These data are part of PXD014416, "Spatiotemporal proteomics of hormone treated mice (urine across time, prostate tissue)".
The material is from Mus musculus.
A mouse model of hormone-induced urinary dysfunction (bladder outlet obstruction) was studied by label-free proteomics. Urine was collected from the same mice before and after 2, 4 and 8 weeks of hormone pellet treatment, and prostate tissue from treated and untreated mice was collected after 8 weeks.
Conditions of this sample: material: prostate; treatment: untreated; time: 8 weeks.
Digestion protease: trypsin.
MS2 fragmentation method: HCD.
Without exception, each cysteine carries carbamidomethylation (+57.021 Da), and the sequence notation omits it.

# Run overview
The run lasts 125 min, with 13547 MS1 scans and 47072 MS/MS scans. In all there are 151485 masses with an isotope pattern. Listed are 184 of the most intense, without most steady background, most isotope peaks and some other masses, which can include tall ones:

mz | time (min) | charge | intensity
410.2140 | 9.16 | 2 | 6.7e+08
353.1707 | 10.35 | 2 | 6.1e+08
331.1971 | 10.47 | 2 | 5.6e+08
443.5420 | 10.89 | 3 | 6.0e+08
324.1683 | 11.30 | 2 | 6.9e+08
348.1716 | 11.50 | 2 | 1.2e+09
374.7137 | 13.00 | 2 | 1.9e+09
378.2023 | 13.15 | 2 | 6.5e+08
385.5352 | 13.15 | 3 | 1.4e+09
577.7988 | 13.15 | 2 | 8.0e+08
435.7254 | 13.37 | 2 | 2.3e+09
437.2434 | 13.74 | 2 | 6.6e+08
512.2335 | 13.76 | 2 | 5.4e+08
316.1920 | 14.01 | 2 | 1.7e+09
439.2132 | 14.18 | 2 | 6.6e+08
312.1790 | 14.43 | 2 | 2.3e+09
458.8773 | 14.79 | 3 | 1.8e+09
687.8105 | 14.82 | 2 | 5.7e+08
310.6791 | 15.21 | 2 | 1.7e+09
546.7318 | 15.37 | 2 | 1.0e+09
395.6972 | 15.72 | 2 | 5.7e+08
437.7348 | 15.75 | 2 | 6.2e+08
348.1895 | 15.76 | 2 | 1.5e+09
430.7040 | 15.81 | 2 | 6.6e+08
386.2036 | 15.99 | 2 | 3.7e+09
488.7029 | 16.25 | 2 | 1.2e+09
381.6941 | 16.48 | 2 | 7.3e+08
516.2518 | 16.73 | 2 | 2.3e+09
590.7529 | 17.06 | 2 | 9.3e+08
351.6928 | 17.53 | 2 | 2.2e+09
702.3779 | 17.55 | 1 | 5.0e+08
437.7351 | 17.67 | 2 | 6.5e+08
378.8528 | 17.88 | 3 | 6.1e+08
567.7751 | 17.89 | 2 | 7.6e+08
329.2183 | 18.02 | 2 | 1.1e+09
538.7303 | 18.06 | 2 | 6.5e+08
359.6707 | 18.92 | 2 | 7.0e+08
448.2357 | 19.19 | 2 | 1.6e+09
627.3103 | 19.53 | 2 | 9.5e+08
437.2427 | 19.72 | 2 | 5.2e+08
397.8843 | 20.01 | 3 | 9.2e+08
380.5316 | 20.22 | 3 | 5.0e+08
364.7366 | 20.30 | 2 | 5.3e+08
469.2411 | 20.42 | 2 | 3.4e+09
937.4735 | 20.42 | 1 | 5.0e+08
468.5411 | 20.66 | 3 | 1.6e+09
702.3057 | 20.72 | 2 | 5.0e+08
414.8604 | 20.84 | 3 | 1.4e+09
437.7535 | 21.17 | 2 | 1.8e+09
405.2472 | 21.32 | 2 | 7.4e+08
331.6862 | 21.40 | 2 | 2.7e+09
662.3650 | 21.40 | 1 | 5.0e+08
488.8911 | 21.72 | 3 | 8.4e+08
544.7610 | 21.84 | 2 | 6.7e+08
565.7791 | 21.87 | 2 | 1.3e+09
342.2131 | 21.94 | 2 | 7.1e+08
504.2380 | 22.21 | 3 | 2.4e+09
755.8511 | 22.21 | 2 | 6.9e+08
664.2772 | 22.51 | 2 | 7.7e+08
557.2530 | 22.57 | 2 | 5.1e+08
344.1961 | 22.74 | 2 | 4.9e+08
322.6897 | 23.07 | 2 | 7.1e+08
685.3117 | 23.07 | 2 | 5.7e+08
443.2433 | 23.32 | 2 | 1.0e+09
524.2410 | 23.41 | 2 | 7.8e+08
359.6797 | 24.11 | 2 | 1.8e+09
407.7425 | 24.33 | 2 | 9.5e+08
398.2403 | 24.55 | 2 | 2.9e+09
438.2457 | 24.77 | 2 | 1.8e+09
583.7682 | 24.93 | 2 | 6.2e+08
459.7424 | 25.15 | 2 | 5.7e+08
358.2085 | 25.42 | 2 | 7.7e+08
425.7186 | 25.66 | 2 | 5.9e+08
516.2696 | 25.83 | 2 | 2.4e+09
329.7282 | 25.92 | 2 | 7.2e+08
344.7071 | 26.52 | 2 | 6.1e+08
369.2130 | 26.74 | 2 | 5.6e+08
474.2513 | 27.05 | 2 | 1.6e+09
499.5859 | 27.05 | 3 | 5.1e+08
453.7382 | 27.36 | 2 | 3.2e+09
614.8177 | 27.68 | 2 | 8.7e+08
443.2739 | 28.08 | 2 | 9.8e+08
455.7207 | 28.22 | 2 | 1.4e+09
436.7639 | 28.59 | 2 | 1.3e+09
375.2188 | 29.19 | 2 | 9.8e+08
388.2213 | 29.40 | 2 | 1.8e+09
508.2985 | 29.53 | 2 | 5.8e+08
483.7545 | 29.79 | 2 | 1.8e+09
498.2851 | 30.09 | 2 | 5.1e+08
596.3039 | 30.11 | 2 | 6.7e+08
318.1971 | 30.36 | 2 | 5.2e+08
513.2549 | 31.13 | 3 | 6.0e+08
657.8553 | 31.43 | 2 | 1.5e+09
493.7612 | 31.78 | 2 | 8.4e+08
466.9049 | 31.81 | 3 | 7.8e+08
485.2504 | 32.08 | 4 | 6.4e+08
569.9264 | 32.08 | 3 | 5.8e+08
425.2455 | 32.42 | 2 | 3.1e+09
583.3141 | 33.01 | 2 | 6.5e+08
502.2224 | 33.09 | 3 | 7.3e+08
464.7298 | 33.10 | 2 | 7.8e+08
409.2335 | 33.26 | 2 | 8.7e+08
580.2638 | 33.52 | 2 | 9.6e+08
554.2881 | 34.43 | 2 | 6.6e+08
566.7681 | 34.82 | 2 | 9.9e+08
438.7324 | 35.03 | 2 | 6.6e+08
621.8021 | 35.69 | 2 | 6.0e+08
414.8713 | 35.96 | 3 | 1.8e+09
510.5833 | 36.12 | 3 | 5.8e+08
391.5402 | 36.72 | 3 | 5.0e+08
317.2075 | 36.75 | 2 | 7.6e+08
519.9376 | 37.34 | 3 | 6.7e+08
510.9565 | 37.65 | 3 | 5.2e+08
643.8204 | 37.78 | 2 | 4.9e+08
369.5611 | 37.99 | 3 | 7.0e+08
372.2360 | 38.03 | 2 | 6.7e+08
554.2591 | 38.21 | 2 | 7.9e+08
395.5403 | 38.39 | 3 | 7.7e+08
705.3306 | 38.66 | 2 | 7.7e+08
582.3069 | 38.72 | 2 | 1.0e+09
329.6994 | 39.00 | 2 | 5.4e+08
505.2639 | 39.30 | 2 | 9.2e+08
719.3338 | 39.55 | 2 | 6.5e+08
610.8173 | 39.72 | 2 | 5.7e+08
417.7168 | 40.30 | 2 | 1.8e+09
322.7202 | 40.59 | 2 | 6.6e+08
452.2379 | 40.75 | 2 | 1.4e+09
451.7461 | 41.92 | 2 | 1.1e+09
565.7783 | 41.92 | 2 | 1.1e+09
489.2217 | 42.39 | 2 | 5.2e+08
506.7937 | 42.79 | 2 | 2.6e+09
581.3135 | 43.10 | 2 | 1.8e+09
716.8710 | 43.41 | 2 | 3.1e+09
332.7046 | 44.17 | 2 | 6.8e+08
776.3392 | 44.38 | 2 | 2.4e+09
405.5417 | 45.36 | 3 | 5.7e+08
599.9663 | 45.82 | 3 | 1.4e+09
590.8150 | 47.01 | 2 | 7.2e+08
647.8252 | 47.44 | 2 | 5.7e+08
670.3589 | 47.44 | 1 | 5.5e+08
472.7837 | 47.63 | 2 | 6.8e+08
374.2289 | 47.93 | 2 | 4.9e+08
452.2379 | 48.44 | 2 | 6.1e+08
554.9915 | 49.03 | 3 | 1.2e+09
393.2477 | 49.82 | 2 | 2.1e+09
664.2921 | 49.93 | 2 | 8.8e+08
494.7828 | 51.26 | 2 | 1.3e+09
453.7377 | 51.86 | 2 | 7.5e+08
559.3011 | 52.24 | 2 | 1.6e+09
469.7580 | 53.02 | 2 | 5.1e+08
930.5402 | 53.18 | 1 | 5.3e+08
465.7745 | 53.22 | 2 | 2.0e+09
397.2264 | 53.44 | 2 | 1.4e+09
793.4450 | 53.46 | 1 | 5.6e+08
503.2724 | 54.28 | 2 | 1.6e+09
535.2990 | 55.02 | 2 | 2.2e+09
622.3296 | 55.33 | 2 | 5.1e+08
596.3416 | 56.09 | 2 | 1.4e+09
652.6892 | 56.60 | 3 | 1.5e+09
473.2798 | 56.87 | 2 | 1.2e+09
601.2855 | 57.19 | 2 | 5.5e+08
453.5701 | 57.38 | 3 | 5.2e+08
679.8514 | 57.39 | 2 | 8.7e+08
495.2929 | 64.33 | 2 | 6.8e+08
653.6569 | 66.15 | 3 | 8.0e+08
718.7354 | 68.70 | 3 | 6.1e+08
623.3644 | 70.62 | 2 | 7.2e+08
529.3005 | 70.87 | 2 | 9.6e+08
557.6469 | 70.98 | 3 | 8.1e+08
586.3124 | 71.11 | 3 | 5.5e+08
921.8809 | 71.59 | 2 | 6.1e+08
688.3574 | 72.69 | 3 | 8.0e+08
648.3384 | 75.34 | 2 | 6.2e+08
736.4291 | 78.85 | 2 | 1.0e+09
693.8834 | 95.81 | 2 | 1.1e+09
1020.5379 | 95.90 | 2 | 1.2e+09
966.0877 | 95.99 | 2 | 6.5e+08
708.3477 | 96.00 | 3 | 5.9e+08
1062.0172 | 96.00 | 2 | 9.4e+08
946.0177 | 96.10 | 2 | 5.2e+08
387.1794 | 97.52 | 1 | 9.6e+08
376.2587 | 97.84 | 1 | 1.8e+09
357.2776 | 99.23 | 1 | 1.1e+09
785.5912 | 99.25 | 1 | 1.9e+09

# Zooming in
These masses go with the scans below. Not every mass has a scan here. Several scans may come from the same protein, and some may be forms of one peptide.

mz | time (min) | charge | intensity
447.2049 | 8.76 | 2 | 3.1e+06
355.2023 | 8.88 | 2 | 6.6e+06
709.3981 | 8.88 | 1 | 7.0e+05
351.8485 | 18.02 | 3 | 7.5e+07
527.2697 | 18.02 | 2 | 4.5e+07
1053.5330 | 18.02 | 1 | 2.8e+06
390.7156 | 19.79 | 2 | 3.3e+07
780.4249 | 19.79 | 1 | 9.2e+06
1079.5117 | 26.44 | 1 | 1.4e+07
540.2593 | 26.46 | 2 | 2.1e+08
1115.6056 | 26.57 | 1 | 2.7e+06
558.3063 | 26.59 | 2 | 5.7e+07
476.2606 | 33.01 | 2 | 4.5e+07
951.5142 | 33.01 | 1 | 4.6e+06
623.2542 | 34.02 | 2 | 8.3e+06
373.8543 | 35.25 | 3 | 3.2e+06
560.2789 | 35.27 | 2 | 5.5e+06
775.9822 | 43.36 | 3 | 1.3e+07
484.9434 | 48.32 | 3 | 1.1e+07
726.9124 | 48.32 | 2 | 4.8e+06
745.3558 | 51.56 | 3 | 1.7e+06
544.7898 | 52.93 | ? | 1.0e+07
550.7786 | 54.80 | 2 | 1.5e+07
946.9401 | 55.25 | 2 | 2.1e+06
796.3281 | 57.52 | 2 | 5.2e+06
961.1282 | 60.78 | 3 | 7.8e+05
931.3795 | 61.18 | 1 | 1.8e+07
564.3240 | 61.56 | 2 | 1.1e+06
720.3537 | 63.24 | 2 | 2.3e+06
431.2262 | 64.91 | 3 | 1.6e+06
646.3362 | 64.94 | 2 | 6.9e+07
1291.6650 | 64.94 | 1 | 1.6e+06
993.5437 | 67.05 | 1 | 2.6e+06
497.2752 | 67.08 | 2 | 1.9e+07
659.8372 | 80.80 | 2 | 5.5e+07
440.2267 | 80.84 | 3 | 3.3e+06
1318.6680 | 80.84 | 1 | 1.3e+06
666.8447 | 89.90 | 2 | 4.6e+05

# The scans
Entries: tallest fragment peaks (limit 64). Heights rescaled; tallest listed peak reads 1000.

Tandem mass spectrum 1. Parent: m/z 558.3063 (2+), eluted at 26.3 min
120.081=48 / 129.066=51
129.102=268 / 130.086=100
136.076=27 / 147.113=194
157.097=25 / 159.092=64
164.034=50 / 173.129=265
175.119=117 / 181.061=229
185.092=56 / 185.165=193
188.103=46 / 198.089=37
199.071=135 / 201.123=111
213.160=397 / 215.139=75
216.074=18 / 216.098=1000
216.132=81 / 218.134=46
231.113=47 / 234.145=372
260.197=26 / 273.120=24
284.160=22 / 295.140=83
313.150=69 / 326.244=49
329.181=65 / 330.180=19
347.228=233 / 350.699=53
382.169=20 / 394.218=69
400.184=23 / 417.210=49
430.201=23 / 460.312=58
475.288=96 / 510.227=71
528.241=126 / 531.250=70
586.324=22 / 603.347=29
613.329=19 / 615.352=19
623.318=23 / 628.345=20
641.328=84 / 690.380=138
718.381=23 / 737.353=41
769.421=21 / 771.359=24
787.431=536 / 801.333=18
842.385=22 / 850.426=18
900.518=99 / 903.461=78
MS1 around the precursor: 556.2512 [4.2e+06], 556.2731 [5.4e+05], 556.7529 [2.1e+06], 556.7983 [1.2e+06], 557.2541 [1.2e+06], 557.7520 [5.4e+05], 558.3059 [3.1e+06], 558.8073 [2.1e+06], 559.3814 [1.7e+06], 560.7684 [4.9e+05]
Marked peaks: 147.113 = y1, 260.197 = y2, 475.288 = y4, 603.347 = y5, 690.380 = y6, 787.431 = y7, 394.218 = y7++, 900.518 = y8, 216.098 = b2, 329.181 = b3, 641.328 = b6, 129.102 = y1-H2O, 130.086 = y1-NH3, 586.324 = y5-NH3, 769.421 = y7-H2O, 198.089 = b2-H2O, 199.071 = b2-NH3, 623.318 = b6-H2O, 188.103 = a2, 613.329 = a6, 157.097 = internal-PS-CO, 185.092 = internal-PS, 295.140 = internal-PSQ-H2O, 313.150 = internal-PSQ, 400.184 = internal-PSQS, 528.241 = internal-PSQSQ
Peptide candidates:
1) SQLPSQSQIK	confident

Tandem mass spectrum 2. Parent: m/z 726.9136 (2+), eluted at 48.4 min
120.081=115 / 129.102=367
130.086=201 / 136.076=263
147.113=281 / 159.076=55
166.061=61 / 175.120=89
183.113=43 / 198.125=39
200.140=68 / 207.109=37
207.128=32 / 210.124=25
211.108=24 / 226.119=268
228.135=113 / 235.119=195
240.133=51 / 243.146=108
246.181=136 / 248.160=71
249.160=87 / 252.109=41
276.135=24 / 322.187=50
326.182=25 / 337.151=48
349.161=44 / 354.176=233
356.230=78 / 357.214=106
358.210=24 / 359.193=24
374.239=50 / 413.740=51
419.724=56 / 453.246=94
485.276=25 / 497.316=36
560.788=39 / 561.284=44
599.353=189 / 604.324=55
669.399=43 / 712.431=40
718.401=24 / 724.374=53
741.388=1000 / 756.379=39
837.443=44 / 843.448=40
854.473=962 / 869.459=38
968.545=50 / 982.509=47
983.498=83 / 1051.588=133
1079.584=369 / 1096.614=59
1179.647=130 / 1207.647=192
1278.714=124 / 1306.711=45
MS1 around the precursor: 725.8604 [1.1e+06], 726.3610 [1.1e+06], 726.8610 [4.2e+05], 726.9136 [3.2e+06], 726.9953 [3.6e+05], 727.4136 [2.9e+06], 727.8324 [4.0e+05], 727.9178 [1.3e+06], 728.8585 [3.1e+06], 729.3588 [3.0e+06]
Marked peaks: 147.113 = y1, 246.181 = y2, 374.239 = y3, 599.353 = y5, 712.431 = y6, 228.135 = b2, 497.316 = b4, 741.388 = b6, 854.473 = b7, 1079.584 = b9, 1207.647 = b10, 604.324 = b10++, 1306.711 = b11, 129.102 = y1-H2O, 130.086 = y1-NH3, 356.230 = y3-H2O, 357.214 = y3-NH3, 485.276 = y4-NH3, 210.124 = b2-H2O, 211.108 = b2-NH3, 837.443 = b7-NH3, 200.140 = a2, 1051.588 = a9, 1179.647 = a10, 1278.714 = a11, 718.401 = precursor-NH3++, 198.125 = internal-PQ-CO, 226.119 = internal-PQ, 354.176 = internal-PQQ, 453.246 = internal-PQQV
Peptide candidates:
1) LNLREDIPQQVK	confident

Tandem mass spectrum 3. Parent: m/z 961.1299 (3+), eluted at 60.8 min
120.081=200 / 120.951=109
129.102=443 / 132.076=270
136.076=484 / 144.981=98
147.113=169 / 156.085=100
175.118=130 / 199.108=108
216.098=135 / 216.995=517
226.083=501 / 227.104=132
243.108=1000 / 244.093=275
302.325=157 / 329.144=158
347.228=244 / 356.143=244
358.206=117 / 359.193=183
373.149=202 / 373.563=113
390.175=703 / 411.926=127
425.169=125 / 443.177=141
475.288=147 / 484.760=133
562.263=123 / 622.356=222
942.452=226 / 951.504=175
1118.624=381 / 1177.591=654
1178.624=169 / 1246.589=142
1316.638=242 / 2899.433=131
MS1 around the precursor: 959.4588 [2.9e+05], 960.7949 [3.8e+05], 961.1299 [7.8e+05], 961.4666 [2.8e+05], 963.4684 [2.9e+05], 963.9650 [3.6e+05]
Marked peaks: 147.113 = y1, 475.288 = y4, 622.356 = y5, 951.504 = y8, 1177.591 = y10, 243.108 = b2, 390.175 = b3, 1246.589 = b10, 129.102 = y1-H2O, 358.206 = y3-H2O, 359.193 = y3-NH3, 226.083 = b2-NH3, 373.149 = b3-NH3, 199.108 = internal-PE-CO, 227.104 = internal-PE, 356.143 = internal-PEE, 443.177 = internal-PEES, 120.081 = F immonium, 136.076 = Y immonium
Peptide candidates:
1) NQFLYGHKEEQEEAPEESIFVQTK via the M+1 peak	fairly confident

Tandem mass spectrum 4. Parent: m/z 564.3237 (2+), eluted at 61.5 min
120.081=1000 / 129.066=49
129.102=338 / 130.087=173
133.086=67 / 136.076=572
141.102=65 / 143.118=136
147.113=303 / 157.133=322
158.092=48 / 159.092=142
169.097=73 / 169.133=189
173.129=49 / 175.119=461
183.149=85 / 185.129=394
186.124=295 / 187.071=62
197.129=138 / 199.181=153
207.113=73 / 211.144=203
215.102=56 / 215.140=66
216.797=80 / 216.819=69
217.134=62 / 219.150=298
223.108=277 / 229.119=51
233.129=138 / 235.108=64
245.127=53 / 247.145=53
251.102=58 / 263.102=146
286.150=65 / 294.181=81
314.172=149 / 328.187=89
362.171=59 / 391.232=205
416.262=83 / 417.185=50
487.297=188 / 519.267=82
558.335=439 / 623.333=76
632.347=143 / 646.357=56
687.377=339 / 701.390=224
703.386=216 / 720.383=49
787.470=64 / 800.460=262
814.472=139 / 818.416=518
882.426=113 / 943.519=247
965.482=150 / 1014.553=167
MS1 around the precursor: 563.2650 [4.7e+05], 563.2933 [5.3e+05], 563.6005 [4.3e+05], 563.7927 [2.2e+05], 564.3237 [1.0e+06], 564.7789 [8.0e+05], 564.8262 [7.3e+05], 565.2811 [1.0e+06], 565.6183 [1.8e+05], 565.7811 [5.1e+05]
Marked peaks: 175.119 = y1, 416.262 = y3, 487.297 = y4, 558.335 = y5, 687.377 = y6, 800.460 = y7, 943.519 = y8, 1014.553 = y9, 185.129 = b2, 328.187 = b3, 158.092 = y1-NH3, 286.150 = y2-NH3, 623.333 = b6-H2O, 157.133 = a2, 314.172 = internal-LEA
Peptide candidates:
1) LAE(me)LEAALQR	tentative
2) LAELE(me)AALQR	doubtful
Same sequence; the site is what is uncertain.

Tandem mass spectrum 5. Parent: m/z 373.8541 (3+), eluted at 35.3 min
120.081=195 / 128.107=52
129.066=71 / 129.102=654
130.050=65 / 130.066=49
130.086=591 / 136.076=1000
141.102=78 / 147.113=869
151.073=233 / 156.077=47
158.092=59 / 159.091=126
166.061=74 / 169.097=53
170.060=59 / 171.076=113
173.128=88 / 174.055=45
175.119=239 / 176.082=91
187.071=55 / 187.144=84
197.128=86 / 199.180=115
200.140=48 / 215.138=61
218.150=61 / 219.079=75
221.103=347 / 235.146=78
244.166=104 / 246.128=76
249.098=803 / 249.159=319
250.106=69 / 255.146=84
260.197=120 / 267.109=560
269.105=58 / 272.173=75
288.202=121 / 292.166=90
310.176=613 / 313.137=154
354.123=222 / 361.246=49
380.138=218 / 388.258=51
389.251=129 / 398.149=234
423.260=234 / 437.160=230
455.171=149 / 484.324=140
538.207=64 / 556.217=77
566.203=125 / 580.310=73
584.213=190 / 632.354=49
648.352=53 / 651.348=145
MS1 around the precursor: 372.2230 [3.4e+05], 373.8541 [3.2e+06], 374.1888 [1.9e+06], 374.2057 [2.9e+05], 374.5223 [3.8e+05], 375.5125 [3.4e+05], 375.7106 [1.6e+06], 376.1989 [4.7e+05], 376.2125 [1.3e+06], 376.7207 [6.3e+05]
Marked peaks: 147.113 = y1, 310.176 = y2, 423.260 = y3, 267.109 = b2, 398.149 = b3, 455.171 = b4, 584.213 = b5, 129.102 = y1-H2O, 130.086 = y1-NH3, 292.166 = y2-H2O, 249.098 = b2-H2O, 380.138 = b3-H2O, 437.160 = b4-H2O, 566.203 = b5-H2O, 556.217 = a5, 187.071 = internal-GE, 269.105 = internal-HM, 136.076 = Y immonium
Peptide candidates:
1) EHMGEILYK	confident

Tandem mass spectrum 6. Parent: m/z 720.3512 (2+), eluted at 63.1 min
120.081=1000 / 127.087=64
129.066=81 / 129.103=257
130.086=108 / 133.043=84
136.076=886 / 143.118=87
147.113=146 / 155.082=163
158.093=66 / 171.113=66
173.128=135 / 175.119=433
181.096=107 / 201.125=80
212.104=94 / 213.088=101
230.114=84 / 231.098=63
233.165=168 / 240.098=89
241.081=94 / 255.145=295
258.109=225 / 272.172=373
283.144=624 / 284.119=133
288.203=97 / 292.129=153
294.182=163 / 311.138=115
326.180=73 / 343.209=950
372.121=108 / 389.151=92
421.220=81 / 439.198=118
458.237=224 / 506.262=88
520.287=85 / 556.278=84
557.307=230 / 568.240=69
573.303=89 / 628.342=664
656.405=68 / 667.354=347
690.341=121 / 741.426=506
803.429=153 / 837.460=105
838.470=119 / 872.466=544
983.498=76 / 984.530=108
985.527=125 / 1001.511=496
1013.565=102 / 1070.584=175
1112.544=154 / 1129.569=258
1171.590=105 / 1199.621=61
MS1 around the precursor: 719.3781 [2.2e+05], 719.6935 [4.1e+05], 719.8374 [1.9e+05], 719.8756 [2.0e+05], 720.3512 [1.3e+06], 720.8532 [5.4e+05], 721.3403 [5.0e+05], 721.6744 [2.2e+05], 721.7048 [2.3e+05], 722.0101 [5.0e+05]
Marked peaks: 175.119 = y1, 272.172 = y2, 343.209 = y3, 458.237 = y4, 557.307 = y5, 628.342 = y6, 741.426 = y7, 872.466 = y8, 1001.511 = y9, 1129.569 = y10, 311.138 = b2, 439.198 = b3, 568.240 = b4, 158.093 = y1-NH3, 255.145 = y2-NH3, 326.180 = y3-NH3, 983.498 = y9-H2O, 1112.544 = y10-NH3, 556.278 = y10-H2O++, 283.144 = a2, 143.118 = internal-AV-CO, 171.113 = internal-AV, 230.114 = internal-QE-CO, 240.098 = internal-QE-H2O, 258.109 = internal-QE, 292.129 = internal-YQ, 389.151 = internal-QEM, 120.081 = F immonium, 136.076 = Y immonium
Peptide candidates:
1) FYQEMLAVDAPR	confident

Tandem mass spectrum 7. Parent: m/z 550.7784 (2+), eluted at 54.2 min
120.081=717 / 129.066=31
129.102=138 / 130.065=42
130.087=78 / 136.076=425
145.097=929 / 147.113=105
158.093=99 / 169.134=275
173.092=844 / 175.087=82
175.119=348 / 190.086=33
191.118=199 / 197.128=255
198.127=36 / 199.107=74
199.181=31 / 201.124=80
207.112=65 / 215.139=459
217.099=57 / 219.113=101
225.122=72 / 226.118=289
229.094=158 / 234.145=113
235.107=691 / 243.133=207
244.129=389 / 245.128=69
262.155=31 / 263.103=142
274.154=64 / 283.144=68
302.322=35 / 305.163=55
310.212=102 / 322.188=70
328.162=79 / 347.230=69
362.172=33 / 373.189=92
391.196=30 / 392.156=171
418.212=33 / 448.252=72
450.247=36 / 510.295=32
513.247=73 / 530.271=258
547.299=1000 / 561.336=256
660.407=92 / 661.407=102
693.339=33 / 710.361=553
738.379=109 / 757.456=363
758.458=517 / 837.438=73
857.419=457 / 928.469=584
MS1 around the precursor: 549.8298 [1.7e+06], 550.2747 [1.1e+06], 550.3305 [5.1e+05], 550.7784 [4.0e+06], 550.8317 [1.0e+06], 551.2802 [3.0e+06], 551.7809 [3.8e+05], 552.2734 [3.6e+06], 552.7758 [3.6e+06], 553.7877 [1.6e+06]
Marked peaks: 175.119 = y1, 322.188 = y2, 450.247 = y3, 547.299 = y4, 274.154 = y4++, 710.361 = y5, 928.469 = y7, 173.092 = b2, 244.129 = b3, 391.196 = b4, 158.093 = y1-NH3, 305.163 = y2-NH3, 530.271 = y4-NH3, 693.339 = y5-NH3, 226.118 = b3-H2O, 373.189 = b4-H2O, 145.097 = a2, 191.118 = internal-AF-CO, 219.113 = internal-AF, 120.081 = F immonium, 136.076 = Y immonium
Peptide candidates:
1) TAAFYPQFR	confident

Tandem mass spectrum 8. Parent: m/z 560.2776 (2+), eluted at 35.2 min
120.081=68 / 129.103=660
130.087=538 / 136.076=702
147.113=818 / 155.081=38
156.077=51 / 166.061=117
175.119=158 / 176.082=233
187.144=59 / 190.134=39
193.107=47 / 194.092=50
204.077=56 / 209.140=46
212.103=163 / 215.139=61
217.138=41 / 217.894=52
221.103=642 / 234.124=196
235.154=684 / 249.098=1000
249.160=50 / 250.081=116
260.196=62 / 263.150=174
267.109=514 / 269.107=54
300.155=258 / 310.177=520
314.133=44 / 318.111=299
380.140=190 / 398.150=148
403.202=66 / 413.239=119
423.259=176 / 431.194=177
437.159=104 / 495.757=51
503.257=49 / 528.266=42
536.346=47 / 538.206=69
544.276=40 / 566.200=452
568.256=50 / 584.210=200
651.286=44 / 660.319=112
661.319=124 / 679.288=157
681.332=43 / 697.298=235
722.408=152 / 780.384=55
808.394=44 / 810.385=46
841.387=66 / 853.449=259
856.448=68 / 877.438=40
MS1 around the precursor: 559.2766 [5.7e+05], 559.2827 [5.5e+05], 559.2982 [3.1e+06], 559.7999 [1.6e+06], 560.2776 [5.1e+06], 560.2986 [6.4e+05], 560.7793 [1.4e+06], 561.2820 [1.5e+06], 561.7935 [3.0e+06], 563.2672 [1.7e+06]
Same neutral mass as scan 5, at another charge and at about the same time. Recurring here: scan 5's b2, b3, b5, y1, y2 and y3.
Marked peaks: 147.113 = y1, 310.177 = y2, 423.259 = y3, 536.346 = y4, 722.408 = y6, 853.449 = y7, 495.757 = y8++, 267.109 = b2, 398.150 = b3, 584.210 = b5, 697.298 = b6, 810.385 = b7, 129.103 = y1-H2O, 130.087 = y1-NH3, 249.098 = b2-H2O, 380.140 = b3-H2O, 437.159 = b4-H2O, 566.200 = b5-H2O, 679.288 = b6-H2O, 269.107 = internal-HM, 300.155 = internal-GEI, 318.111 = internal-MGE, 413.239 = internal-GEIL, 431.194 = internal-MGEI, 136.076 = Y immonium
Peptide candidates:
1) EHMGEILYK	confident

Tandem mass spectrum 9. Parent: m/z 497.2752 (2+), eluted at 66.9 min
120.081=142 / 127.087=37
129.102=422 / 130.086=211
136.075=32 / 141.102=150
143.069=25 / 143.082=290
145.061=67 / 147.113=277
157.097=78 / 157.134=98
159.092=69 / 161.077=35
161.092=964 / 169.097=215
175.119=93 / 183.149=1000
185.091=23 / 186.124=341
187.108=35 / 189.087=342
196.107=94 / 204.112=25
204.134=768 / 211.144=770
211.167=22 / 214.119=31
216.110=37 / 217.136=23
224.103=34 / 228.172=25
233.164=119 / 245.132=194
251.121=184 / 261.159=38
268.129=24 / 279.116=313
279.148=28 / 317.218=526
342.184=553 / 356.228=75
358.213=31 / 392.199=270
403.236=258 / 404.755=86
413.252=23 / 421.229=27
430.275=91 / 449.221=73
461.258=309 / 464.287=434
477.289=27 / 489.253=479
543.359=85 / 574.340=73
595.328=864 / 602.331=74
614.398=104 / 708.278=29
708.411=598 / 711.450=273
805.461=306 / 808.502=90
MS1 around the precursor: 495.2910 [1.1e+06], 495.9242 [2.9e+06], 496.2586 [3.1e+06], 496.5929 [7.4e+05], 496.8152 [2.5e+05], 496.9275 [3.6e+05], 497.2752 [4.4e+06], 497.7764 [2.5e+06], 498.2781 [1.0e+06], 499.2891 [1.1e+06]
Marked peaks: 147.113 = y1, 204.134 = y2, 317.218 = y3, 464.287 = y4, 595.328 = y5, 708.411 = y6, 805.461 = y7, 403.236 = y7++, 189.087 = b2, 129.102 = y1-H2O, 130.086 = y1-NH3, 186.124 = y2-H2O, 187.108 = y2-NH3, 268.129 = b3-H2O, 161.092 = a2, 157.097 = internal-SP-CO, 183.149 = internal-PL-CO, 185.091 = internal-SP, 211.144 = internal-PL, 217.136 = internal-LM-CO, 233.164 = internal-FI-CO, 245.132 = internal-LM, 251.121 = internal-MF-CO, 261.159 = internal-FI, 279.116 = internal-MF, 342.184 = internal-PLM, 392.199 = internal-LMF, 449.221 = internal-MFIG, 489.253 = internal-PLMF, 120.081 = F immonium
Peptide candidates:
1) TSPLMFIGK	confident

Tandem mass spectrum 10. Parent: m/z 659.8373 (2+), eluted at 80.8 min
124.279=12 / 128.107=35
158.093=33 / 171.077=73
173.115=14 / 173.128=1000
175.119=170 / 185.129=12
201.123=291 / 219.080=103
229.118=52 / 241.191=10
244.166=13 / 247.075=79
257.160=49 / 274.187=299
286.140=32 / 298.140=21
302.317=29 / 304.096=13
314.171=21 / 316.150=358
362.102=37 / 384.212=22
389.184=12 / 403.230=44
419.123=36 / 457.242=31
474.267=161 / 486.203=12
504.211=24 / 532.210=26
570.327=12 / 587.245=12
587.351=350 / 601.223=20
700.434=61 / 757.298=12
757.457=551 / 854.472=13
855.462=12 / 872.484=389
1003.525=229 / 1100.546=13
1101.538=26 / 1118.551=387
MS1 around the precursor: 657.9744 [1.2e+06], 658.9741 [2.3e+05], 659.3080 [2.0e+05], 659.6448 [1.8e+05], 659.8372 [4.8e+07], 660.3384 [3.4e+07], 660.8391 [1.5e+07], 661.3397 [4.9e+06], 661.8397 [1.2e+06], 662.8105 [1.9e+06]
Marked peaks: 175.119 = y1, 274.187 = y2, 403.230 = y3, 474.267 = y4, 587.351 = y5, 700.434 = y6, 757.457 = y7, 872.484 = y8, 1003.525 = y9, 1118.551 = y10, 201.123 = b2, 316.150 = b3, 158.093 = y1-NH3, 257.160 = y2-NH3, 457.242 = y4-NH3, 570.327 = y5-NH3, 854.472 = y8-H2O, 855.462 = y8-NH3, 1100.546 = y10-H2O, 298.140 = b3-H2O, 601.223 = b6-H2O, 173.128 = a2, 185.129 = internal-IA, 219.080 = internal-DM-CO, 229.118 = internal-LD, 247.075 = internal-DM, 286.140 = internal-DGI, 304.096 = internal-MDG, 314.171 = internal-IAE, 362.102 = internal-DMD, 419.123 = internal-DMDG
Peptide candidates:
1) SLDMDGIIAEVR	confident

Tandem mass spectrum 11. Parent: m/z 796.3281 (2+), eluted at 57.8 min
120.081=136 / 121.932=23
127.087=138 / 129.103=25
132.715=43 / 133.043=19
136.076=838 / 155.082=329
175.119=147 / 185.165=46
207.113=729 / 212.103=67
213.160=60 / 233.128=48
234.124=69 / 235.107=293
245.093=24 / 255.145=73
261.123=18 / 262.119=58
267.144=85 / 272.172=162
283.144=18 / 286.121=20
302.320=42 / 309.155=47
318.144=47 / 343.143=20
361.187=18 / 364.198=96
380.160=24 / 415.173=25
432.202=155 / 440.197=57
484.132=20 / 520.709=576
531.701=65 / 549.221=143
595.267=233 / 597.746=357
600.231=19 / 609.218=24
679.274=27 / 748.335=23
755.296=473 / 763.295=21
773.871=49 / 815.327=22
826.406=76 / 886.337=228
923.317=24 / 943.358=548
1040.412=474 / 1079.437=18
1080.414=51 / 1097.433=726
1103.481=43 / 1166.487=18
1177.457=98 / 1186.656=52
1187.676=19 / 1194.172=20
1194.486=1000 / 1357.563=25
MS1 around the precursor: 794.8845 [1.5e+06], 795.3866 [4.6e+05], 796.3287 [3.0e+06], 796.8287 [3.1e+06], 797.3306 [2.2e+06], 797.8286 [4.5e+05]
Marked peaks: 175.119 = y1, 272.172 = y2, 432.202 = y3, 595.267 = y4, 755.296 = y5, 886.337 = y6, 943.358 = y7, 1040.412 = y8, 520.709 = y8++, 1097.433 = y9, 549.221 = y9++, 1194.486 = y10, 597.746 = y10++, 679.274 = y11++, 235.107 = b2, 255.145 = y2-NH3, 415.173 = y3-NH3, 1080.414 = y9-NH3, 1177.457 = y10-NH3, 380.160 = b3-H2O, 207.113 = a2, 127.087 = internal-PG-CO, 155.082 = internal-PG, 212.103 = internal-GPG, 233.128 = internal-YP-CO, 261.123 = internal-YP, 286.121 = internal-PGM, 309.155 = internal-PGPG, 318.144 = internal-YPG, 343.143 = internal-GPGM, 440.197 = internal-PGPGM, 484.132 = internal-CYC, 600.231 = internal-PGPGMC, 609.218 = internal-PGMCY, 120.081 = F immonium, 133.043 = C(cam) immonium, 136.076 = Y immonium
Peptide candidates:
1) SFYPGPGMCYCPR	confident

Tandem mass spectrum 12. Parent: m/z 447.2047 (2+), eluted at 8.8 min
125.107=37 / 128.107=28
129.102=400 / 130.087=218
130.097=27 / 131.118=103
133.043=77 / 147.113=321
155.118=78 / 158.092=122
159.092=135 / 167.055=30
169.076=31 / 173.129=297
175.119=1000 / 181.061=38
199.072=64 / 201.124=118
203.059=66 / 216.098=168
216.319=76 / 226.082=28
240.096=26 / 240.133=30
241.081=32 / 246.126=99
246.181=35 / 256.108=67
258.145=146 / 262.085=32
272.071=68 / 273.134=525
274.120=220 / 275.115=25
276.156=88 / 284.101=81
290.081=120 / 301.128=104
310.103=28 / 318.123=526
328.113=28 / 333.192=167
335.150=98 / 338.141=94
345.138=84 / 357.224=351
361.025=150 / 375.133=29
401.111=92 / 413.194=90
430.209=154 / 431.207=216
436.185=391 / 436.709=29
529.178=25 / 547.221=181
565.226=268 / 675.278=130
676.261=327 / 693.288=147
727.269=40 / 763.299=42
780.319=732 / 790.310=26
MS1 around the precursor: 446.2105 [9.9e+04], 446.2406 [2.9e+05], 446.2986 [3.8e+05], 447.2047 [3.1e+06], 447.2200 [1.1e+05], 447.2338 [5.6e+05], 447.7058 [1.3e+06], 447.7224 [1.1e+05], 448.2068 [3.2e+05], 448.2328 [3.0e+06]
Marked peaks: 147.113 = y1, 276.156 = y2, 436.185 = y3, 565.226 = y4, 693.288 = y5, 780.319 = y6, 201.124 = b2, 129.102 = y1-H2O, 130.087 = y1-NH3, 258.145 = y2-H2O, 547.221 = y4-H2O, 675.278 = y5-H2O, 676.261 = y5-NH3, 338.141 = y5-H2O++, 763.299 = y6-NH3, 173.129 = a2, 345.138 = internal-SQE, 133.043 = C(cam) immonium
Peptide candidates:
1) LSQECEK	confident

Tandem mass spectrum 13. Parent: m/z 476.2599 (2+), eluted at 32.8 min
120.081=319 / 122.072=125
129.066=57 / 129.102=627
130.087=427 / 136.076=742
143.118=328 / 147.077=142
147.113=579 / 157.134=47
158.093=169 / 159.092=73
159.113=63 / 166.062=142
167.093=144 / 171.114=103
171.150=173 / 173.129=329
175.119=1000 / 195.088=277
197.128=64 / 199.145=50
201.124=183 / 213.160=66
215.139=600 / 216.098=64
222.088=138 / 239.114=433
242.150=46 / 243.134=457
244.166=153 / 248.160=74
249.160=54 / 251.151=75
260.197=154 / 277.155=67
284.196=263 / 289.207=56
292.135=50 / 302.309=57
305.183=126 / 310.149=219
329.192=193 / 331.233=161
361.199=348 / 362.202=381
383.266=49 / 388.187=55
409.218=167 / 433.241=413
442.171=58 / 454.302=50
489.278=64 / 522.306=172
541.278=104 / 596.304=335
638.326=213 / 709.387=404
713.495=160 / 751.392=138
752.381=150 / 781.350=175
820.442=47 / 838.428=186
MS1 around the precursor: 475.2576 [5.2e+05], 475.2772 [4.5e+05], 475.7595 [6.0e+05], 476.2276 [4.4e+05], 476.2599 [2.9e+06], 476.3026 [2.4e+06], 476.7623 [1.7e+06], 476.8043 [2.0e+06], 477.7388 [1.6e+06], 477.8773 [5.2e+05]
Marked peaks: 147.113 = y1, 248.160 = y2, 305.183 = y3, 362.202 = y4, 433.241 = y5, 596.304 = y6, 709.387 = y7, 838.428 = y8, 243.134 = b2, 129.102 = y1-H2O, 130.087 = y1-NH3, 215.139 = a2, 216.098 = internal-GGT, 136.076 = Y immonium
Peptide candidates:
1) IELYAGGTK	confident

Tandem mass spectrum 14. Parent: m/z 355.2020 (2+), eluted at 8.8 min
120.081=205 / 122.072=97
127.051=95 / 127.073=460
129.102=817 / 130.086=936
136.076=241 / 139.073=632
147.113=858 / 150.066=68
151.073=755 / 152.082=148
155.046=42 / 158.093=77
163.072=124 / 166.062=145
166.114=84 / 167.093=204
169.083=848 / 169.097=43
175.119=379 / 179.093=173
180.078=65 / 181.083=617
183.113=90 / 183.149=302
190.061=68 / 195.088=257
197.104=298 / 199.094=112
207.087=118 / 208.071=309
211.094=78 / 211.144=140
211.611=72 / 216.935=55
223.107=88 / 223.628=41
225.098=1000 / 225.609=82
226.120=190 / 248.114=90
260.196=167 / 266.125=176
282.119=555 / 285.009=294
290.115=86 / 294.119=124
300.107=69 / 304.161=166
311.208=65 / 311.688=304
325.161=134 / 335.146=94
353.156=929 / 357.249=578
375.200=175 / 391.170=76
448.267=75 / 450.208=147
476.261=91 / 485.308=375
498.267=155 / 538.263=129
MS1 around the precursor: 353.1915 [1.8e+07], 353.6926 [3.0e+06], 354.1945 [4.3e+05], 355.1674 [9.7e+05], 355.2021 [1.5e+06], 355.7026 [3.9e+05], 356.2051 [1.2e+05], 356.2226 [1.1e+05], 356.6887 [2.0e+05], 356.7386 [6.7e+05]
Marked peaks: 147.113 = y1, 260.196 = y2, 357.249 = y3, 485.308 = y5, 311.688 = y6++, 225.098 = b2, 282.119 = b3, 353.156 = b4, 450.208 = b5, 225.609 = b5++, 129.102 = y1-H2O, 130.086 = y1-NH3, 207.087 = b2-H2O, 335.146 = b4-H2O, 197.104 = a2, 325.161 = a4, 226.120 = internal-GAP, 266.125 = internal-HGA
Peptide candidates:
1) SHGAPLK	confident

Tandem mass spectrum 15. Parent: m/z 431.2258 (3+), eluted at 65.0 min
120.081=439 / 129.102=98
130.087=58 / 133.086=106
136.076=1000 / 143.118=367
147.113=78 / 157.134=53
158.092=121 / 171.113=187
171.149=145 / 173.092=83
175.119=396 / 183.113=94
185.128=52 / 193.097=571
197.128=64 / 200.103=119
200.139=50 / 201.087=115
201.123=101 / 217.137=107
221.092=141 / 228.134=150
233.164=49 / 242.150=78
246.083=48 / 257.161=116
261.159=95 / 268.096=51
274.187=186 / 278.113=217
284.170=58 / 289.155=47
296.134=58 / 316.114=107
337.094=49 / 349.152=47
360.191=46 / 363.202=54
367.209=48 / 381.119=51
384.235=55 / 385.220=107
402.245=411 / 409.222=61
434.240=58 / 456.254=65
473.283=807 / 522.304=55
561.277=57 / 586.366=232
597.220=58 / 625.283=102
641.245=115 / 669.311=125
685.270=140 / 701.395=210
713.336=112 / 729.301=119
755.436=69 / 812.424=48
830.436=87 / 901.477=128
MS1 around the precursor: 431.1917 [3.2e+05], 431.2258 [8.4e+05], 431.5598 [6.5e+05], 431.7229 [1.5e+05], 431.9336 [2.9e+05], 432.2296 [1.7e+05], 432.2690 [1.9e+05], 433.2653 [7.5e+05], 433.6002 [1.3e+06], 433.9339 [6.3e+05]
Marked peaks: 175.119 = y1, 274.187 = y2, 402.245 = y3, 473.283 = y4, 586.366 = y5, 701.395 = y6, 830.436 = y7, 901.477 = y8, 221.092 = b2, 278.113 = b3, 158.092 = y1-NH3, 257.161 = y2-NH3, 384.235 = y3-H2O, 385.220 = y3-NH3, 456.254 = y4-NH3, 812.424 = y7-H2O, 193.097 = a2, 143.118 = internal-GL-CO, 157.134 = internal-LA-CO, 171.113 = internal-GL, 173.092 = internal-AE-CO, 185.128 = internal-LA, 200.103 = internal-AQ, 200.139 = internal-QV-CO, 201.087 = internal-AE, 228.134 = internal-QV, 242.150 = internal-GLA, 316.114 = internal-AED, 136.076 = Y immonium
Peptide candidates:
1) GYGLAEDLAQVR	confident

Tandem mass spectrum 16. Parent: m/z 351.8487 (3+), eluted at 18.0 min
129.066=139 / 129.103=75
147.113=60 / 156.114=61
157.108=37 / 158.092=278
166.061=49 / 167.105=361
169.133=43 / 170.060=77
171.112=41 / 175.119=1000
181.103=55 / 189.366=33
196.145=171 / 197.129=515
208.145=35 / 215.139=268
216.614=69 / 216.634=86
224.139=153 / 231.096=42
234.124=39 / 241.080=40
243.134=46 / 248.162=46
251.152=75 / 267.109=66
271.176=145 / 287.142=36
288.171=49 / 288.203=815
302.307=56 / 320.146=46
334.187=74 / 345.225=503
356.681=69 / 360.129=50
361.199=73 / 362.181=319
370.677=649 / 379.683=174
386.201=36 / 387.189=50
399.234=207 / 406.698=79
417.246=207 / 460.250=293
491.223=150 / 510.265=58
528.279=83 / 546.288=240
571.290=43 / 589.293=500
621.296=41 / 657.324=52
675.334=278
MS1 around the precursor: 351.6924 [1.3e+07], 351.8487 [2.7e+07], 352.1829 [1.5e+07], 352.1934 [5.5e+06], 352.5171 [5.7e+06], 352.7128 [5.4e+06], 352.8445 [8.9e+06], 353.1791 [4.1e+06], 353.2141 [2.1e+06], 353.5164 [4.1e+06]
Marked peaks: 175.119 = y1, 288.203 = y2, 417.246 = y3, 546.288 = y4, 675.334 = y5, 406.698 = y6++, 157.108 = y1-H2O, 158.092 = y1-NH3, 271.176 = y2-NH3, 399.234 = y3-H2O, 528.279 = y4-H2O, 657.324 = y5-H2O, 224.139 = b2-H2O, 361.199 = b3-H2O, 362.181 = b3-NH3, 181.103 = b3-H2O++, 491.223 = b4-NH3, 215.139 = internal-EI-CO, 243.134 = internal-EI, 251.152 = internal-IH, 267.109 = internal-HE
Peptide candidates:
1) QIHEEEIR	confident

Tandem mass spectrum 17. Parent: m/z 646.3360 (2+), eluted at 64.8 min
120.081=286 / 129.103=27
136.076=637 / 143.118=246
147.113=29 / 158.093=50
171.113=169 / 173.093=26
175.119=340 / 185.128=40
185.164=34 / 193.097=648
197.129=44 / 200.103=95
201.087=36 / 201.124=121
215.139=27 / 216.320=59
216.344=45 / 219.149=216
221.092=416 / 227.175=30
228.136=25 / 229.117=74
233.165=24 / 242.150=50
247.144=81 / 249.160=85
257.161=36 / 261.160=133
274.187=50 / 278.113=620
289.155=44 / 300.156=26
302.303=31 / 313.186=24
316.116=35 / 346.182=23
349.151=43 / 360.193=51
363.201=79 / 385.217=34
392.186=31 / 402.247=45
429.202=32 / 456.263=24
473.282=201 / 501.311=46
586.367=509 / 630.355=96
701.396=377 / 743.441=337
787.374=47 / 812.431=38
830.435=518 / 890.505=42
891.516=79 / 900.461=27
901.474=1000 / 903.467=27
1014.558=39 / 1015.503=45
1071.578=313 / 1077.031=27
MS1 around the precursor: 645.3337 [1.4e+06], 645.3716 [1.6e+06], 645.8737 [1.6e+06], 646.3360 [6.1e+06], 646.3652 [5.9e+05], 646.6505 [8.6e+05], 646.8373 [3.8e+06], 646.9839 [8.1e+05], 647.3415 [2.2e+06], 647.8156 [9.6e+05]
Same neutral mass as scan 15, in a different charge state and at about the same time. Shared peaks include scan 15's y1, y2, y3, y4, y5, y6, y7 and y8.
Marked peaks: 175.119 = y1, 274.187 = y2, 402.247 = y3, 473.282 = y4, 586.367 = y5, 701.396 = y6, 830.435 = y7, 901.474 = y8, 1014.558 = y9, 1071.578 = y10, 221.092 = b2, 278.113 = b3, 158.093 = y1-NH3, 257.161 = y2-NH3, 385.217 = y3-NH3, 812.431 = y7-H2O, 193.097 = a2, 143.118 = internal-GL-CO, 171.113 = internal-GL, 173.093 = internal-AE-CO, 185.128 = internal-LA, 200.103 = internal-AQ, 201.087 = internal-AE, 201.124 = internal-DL-CO, 228.136 = internal-QV, 229.117 = internal-DL, 242.150 = internal-GLA, 300.156 = internal-DLA, 313.186 = internal-LAQ, 316.116 = internal-AED, 136.076 = Y immonium
Peptide candidates:
1) GYGLAEDLAQVR	confident

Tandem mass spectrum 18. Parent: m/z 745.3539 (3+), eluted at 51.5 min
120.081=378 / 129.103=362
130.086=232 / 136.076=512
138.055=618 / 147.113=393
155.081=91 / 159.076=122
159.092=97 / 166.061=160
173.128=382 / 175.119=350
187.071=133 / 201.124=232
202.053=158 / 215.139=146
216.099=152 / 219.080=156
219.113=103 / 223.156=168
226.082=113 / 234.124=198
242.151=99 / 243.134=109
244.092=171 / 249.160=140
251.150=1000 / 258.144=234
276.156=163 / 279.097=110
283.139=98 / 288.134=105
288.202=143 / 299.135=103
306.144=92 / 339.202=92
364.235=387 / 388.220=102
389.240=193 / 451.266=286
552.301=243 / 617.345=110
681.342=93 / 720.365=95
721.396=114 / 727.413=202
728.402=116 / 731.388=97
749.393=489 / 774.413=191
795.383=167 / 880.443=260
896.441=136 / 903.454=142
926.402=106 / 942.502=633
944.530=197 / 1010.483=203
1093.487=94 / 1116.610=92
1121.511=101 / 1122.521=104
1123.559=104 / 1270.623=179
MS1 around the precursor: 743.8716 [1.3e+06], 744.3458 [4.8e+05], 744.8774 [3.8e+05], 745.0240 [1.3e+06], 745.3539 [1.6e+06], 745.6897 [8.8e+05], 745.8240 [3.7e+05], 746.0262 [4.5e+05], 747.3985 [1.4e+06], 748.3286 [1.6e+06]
Marked peaks: 147.113 = y1, 276.156 = y2, 389.240 = y3, 552.301 = y4, 681.342 = y5, 795.383 = y6, 896.441 = y7, 1010.483 = y8, 251.150 = b2, 364.235 = b3, 451.266 = b4, 749.393 = b7, 880.443 = b8, 129.103 = y1-H2O, 130.086 = y1-NH3, 258.144 = y2-H2O, 1121.511 = y9-NH3, 926.402 = y16-H2O++, 617.345 = b6-H2O, 731.388 = b7-H2O, 223.156 = a2, 721.396 = a7, 173.128 = internal-IS-CO, 201.124 = internal-IS, 215.139 = internal-LE-CO, 216.099 = internal-TN, 226.082 = internal-NE-H2O, 243.134 = internal-LE, 244.092 = internal-NE, 299.135 = internal-PSN, 136.076 = Y immonium, 1122.521 = y9-NH3 iso1
Peptide candidates:
1) LHISPSNMTNQNTNEYLEK via the M+1 peak	tentative
2) LHISPSNMTN(deam)QNTNEYLEK	doubtful
3) LHISPSNMTNQ(deam)NTNEYLEK	doubtful

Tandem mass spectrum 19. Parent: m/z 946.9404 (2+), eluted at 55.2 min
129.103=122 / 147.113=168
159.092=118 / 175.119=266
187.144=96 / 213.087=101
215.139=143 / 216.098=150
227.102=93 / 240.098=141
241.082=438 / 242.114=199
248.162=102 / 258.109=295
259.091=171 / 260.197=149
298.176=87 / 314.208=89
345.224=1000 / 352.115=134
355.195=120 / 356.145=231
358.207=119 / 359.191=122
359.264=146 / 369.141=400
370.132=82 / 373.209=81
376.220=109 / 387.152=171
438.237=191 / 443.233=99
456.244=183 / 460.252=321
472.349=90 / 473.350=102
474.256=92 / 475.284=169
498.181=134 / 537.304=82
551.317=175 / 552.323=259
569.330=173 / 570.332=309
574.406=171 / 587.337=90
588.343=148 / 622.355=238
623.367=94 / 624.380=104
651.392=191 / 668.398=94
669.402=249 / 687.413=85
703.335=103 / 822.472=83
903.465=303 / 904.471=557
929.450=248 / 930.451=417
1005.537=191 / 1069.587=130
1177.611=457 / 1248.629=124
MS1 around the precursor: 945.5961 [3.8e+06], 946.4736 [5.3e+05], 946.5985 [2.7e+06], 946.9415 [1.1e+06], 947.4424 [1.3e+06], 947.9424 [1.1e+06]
Marked peaks: 147.113 = y1, 248.162 = y2, 376.220 = y3, 475.284 = y4, 622.355 = y5, 822.472 = y7, 1177.611 = y10, 259.091 = b2, 387.152 = b3, 129.103 = y1-H2O, 358.207 = y3-H2O, 359.191 = y3-NH3, 241.082 = b2-H2O, 369.141 = b3-H2O, 498.181 = b4-H2O, 356.145 = internal-PEE, 703.335 = internal-PEESIF
Peptide candidates:
1) EEQEEAPEESIFVQTK	confident

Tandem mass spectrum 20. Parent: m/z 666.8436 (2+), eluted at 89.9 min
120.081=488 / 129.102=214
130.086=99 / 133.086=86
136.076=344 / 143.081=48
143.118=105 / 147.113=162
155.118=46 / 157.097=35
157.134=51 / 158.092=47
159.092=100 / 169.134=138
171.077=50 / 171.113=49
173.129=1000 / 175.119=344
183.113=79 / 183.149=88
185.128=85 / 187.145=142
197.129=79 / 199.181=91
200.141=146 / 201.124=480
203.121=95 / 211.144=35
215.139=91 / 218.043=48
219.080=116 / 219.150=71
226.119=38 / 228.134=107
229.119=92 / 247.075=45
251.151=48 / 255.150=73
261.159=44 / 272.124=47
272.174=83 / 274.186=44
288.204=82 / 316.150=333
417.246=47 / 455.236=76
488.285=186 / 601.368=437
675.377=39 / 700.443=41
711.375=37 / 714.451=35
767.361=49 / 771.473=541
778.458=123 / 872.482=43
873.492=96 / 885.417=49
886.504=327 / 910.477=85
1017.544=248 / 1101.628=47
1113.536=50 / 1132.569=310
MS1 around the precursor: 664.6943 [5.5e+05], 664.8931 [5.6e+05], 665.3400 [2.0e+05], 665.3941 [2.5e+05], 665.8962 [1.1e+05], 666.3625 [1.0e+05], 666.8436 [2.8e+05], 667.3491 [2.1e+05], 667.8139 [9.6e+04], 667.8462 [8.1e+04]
Compared with scan 10, the neutral mass is about 14.01 Da heavier. Recurring here: that scan's b2, b3, y1 and y2. Moved by the same mass: that scan's y3 to 417.246, y4 to 488.285, y5 to 601.368, y6 to 714.451, y7 to 771.473.
Marked peaks: 175.119 = y1, 274.186 = y2, 417.246 = y3, 488.285 = y4, 601.368 = y5, 714.451 = y6, 771.473 = y7, 886.504 = y8, 1017.544 = y9, 1132.569 = y10, 201.124 = b2, 316.150 = b3, 158.092 = y1-NH3, 183.113 = b2-H2O, 173.129 = a2, 143.118 = internal-GI-CO, 157.134 = internal-IA-CO, 171.113 = internal-GI, 185.128 = internal-IA, 219.080 = internal-DM-CO, 229.119 = internal-LD, 247.075 = internal-DM
Peptide candidates:
1) SLDMDGIIAE(me)VR	fairly confident

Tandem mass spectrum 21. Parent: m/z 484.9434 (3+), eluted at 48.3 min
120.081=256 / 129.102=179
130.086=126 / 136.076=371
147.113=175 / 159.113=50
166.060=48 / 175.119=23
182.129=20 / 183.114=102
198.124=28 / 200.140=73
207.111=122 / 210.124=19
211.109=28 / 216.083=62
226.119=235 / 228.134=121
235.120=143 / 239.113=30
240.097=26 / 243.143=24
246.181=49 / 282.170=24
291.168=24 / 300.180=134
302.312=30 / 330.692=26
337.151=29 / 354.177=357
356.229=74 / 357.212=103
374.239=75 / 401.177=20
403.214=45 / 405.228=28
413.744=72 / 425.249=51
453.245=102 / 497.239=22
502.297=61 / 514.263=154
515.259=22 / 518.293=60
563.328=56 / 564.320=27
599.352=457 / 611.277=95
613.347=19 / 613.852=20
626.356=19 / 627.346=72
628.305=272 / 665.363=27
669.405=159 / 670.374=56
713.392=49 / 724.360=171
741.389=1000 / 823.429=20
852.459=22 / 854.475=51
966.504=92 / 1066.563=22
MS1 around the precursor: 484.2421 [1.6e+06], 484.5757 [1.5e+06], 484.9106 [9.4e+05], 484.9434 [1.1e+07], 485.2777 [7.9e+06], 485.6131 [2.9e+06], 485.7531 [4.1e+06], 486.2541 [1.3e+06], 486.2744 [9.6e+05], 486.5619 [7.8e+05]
Same neutral mass as scan 2, at another charge and at about the same time. The peaks in common include scan 2's b2, b6, b7, y1, y2, y3 and y5.
Marked peaks: 147.113 = y1, 246.181 = y2, 374.239 = y3, 502.297 = y4, 599.352 = y5, 300.180 = y5++, 613.347 = y10++, 670.374 = y11++, 228.134 = b2, 626.356 = b5, 741.389 = b6, 854.475 = b7, 129.102 = y1-H2O, 130.086 = y1-NH3, 356.229 = y3-H2O, 357.212 = y3-NH3, 243.143 = y4-NH3++, 405.228 = y7-H2O++, 210.124 = b2-H2O, 211.109 = b2-NH3, 724.360 = b6-NH3, 200.140 = a2, 713.392 = a6, 198.124 = internal-PQ-CO, 226.119 = internal-PQ, 354.177 = internal-PQQ, 401.177 = internal-RED, 453.245 = internal-PQQV, 514.263 = internal-LRED, 613.852 = y10++ iso1
Peptide candidates:
1) LNLREDIPQQVK	confident

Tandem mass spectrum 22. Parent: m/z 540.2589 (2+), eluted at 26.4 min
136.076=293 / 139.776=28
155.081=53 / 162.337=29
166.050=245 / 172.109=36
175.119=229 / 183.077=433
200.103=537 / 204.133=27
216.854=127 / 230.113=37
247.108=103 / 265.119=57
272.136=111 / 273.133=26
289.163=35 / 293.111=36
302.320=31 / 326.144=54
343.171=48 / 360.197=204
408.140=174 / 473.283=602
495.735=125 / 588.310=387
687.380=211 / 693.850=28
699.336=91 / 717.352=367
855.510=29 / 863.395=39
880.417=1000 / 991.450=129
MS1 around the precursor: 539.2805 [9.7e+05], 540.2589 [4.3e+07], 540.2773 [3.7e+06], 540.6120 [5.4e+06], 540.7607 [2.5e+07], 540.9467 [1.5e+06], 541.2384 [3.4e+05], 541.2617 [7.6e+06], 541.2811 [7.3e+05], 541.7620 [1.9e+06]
Marked peaks: 175.119 = y1, 289.163 = y2, 360.197 = y3, 473.283 = y4, 588.310 = y5, 717.352 = y6, 880.417 = y7, 200.103 = b2, 272.136 = y2-NH3, 343.171 = y3-NH3, 699.336 = y6-H2O, 863.395 = y7-NH3, 991.450 = y8-NH3, 495.735 = y8-H2O++, 183.077 = b2-NH3, 172.109 = a2, 265.119 = internal-YE-CO, 293.111 = internal-YE, 408.140 = internal-YED, 136.076 = Y immonium
Peptide candidates:
1) AQYEDIANR	confident

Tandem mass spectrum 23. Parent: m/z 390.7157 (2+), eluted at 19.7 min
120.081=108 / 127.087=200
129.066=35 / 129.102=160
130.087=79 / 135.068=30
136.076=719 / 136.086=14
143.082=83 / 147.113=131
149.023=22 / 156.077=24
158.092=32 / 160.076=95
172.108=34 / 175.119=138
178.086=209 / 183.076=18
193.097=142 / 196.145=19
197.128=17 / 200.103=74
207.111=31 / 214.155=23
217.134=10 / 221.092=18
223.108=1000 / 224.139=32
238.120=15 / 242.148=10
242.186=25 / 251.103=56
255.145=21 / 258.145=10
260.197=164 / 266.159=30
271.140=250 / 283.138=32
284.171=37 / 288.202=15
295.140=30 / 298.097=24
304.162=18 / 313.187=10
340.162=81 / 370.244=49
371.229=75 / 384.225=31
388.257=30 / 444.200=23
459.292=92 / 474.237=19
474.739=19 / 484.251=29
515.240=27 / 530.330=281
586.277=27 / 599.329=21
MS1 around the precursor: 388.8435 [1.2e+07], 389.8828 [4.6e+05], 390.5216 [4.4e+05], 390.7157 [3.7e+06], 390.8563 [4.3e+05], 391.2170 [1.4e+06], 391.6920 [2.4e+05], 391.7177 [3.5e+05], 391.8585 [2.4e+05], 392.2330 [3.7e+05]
Marked peaks: 147.113 = y1, 260.197 = y2, 388.257 = y3, 459.292 = y4, 530.330 = y5, 251.103 = b2, 129.102 = y1-H2O, 130.087 = y1-NH3, 242.186 = y2-H2O, 370.244 = y3-H2O, 371.229 = y3-NH3, 223.108 = a2, 143.082 = internal-AA, 172.108 = internal-AQ-CO, 200.103 = internal-AQ, 214.155 = internal-QL-CO, 242.148 = internal-QL, 271.140 = internal-AAQ, 313.187 = internal-AQL, 384.225 = internal-AAQL, 136.076 = Y immonium
Peptide candidates:
1) SYAAQLK	confident

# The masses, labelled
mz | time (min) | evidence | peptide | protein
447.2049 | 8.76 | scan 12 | LSQECEK | Hspa4
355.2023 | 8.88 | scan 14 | SHGAPLK | Svs3a
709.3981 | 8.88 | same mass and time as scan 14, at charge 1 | SHGAPLK | Svs3a
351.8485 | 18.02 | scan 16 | QIHEEEIR | Krt8 (or a close relative)
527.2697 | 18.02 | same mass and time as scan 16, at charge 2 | QIHEEEIR | Krt8 (or a close relative)
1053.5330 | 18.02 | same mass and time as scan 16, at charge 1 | QIHEEEIR | Krt8 (or a close relative)
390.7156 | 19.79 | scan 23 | SYAAQLK | Svs3a
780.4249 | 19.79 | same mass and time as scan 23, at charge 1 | SYAAQLK | Svs3a
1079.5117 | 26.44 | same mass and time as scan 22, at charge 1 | AQYEDIANR | Krt8 (or a close relative)
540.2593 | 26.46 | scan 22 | AQYEDIANR | Krt8 (or a close relative)
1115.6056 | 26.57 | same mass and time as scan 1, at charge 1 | SQLPSQSQIK | Svs3a
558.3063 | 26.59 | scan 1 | SQLPSQSQIK | Svs3a
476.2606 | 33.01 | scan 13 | IELYAGGTK | Svs3a
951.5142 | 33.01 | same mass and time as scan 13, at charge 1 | IELYAGGTK | Svs3a
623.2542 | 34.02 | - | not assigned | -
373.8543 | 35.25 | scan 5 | EHMGEILYK | Atp6v1a
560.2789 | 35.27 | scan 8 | EHMGEILYK | Atp6v1a
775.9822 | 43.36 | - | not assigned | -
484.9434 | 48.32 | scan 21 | LNLREDIPQQVK | Svs3a
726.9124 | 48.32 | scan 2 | LNLREDIPQQVK | Svs3a
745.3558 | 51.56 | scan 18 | LHISPSNMTNQNTNEYLEK via the M+1 peak (modification uncertain) | Hdac1
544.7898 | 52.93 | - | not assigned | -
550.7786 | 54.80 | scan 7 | TAAFYPQFR | Svs3a
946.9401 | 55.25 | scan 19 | EEQEEAPEESIFVQTK | Svs3a
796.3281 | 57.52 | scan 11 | SFYPGPGMCYCPR | Svs3a
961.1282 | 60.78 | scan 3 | NQFLYGHKEEQEEAPEESIFVQTK via the M+1 peak | Svs3a
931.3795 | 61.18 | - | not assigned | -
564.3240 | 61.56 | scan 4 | LAE(me)LEAALQR (site uncertain) | Krt8 (or a close relative)
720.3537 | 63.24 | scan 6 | FYQEMLAVDAPR | Ide
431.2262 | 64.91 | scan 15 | GYGLAEDLAQVR | Svs3a
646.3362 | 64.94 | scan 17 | GYGLAEDLAQVR | Svs3a
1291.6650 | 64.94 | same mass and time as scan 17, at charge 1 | GYGLAEDLAQVR | Svs3a
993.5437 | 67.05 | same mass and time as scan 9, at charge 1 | TSPLMFIGK | Svs3a
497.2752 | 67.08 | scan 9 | TSPLMFIGK | Svs3a
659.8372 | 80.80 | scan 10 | SLDMDGIIAEVR | Krt8 (or a close relative)
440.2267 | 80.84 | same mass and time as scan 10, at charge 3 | SLDMDGIIAEVR | Krt8 (or a close relative)
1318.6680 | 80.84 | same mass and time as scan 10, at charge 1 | SLDMDGIIAEVR | Krt8 (or a close relative)
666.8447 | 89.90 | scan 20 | SLDMDGIIAE(me)VR | Krt8 (or a close relative)

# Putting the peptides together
- Scans 1, 2, 3, 7, 9, 11, 13, 14, 15, 17, 19, 21 and 23: 11 peptides of Seminal vesicle secretory protein 3A (Svs3a, F2Z472). These scans cover residues 21-29, 36-68, 109-118, 125-131, 151-157, 163-174, 177-188, 207-215 and 241-253 of its 265 residues.
- Scans 4, 10, 16, 20 and 22: 4 peptides of Keratin, type II cytoskeletal 8 (Krt8, P11679). These scans cover residues 232-239, 259-279 and 359-368 of its 490 residues. 1 of the peptides could also come from a close relative.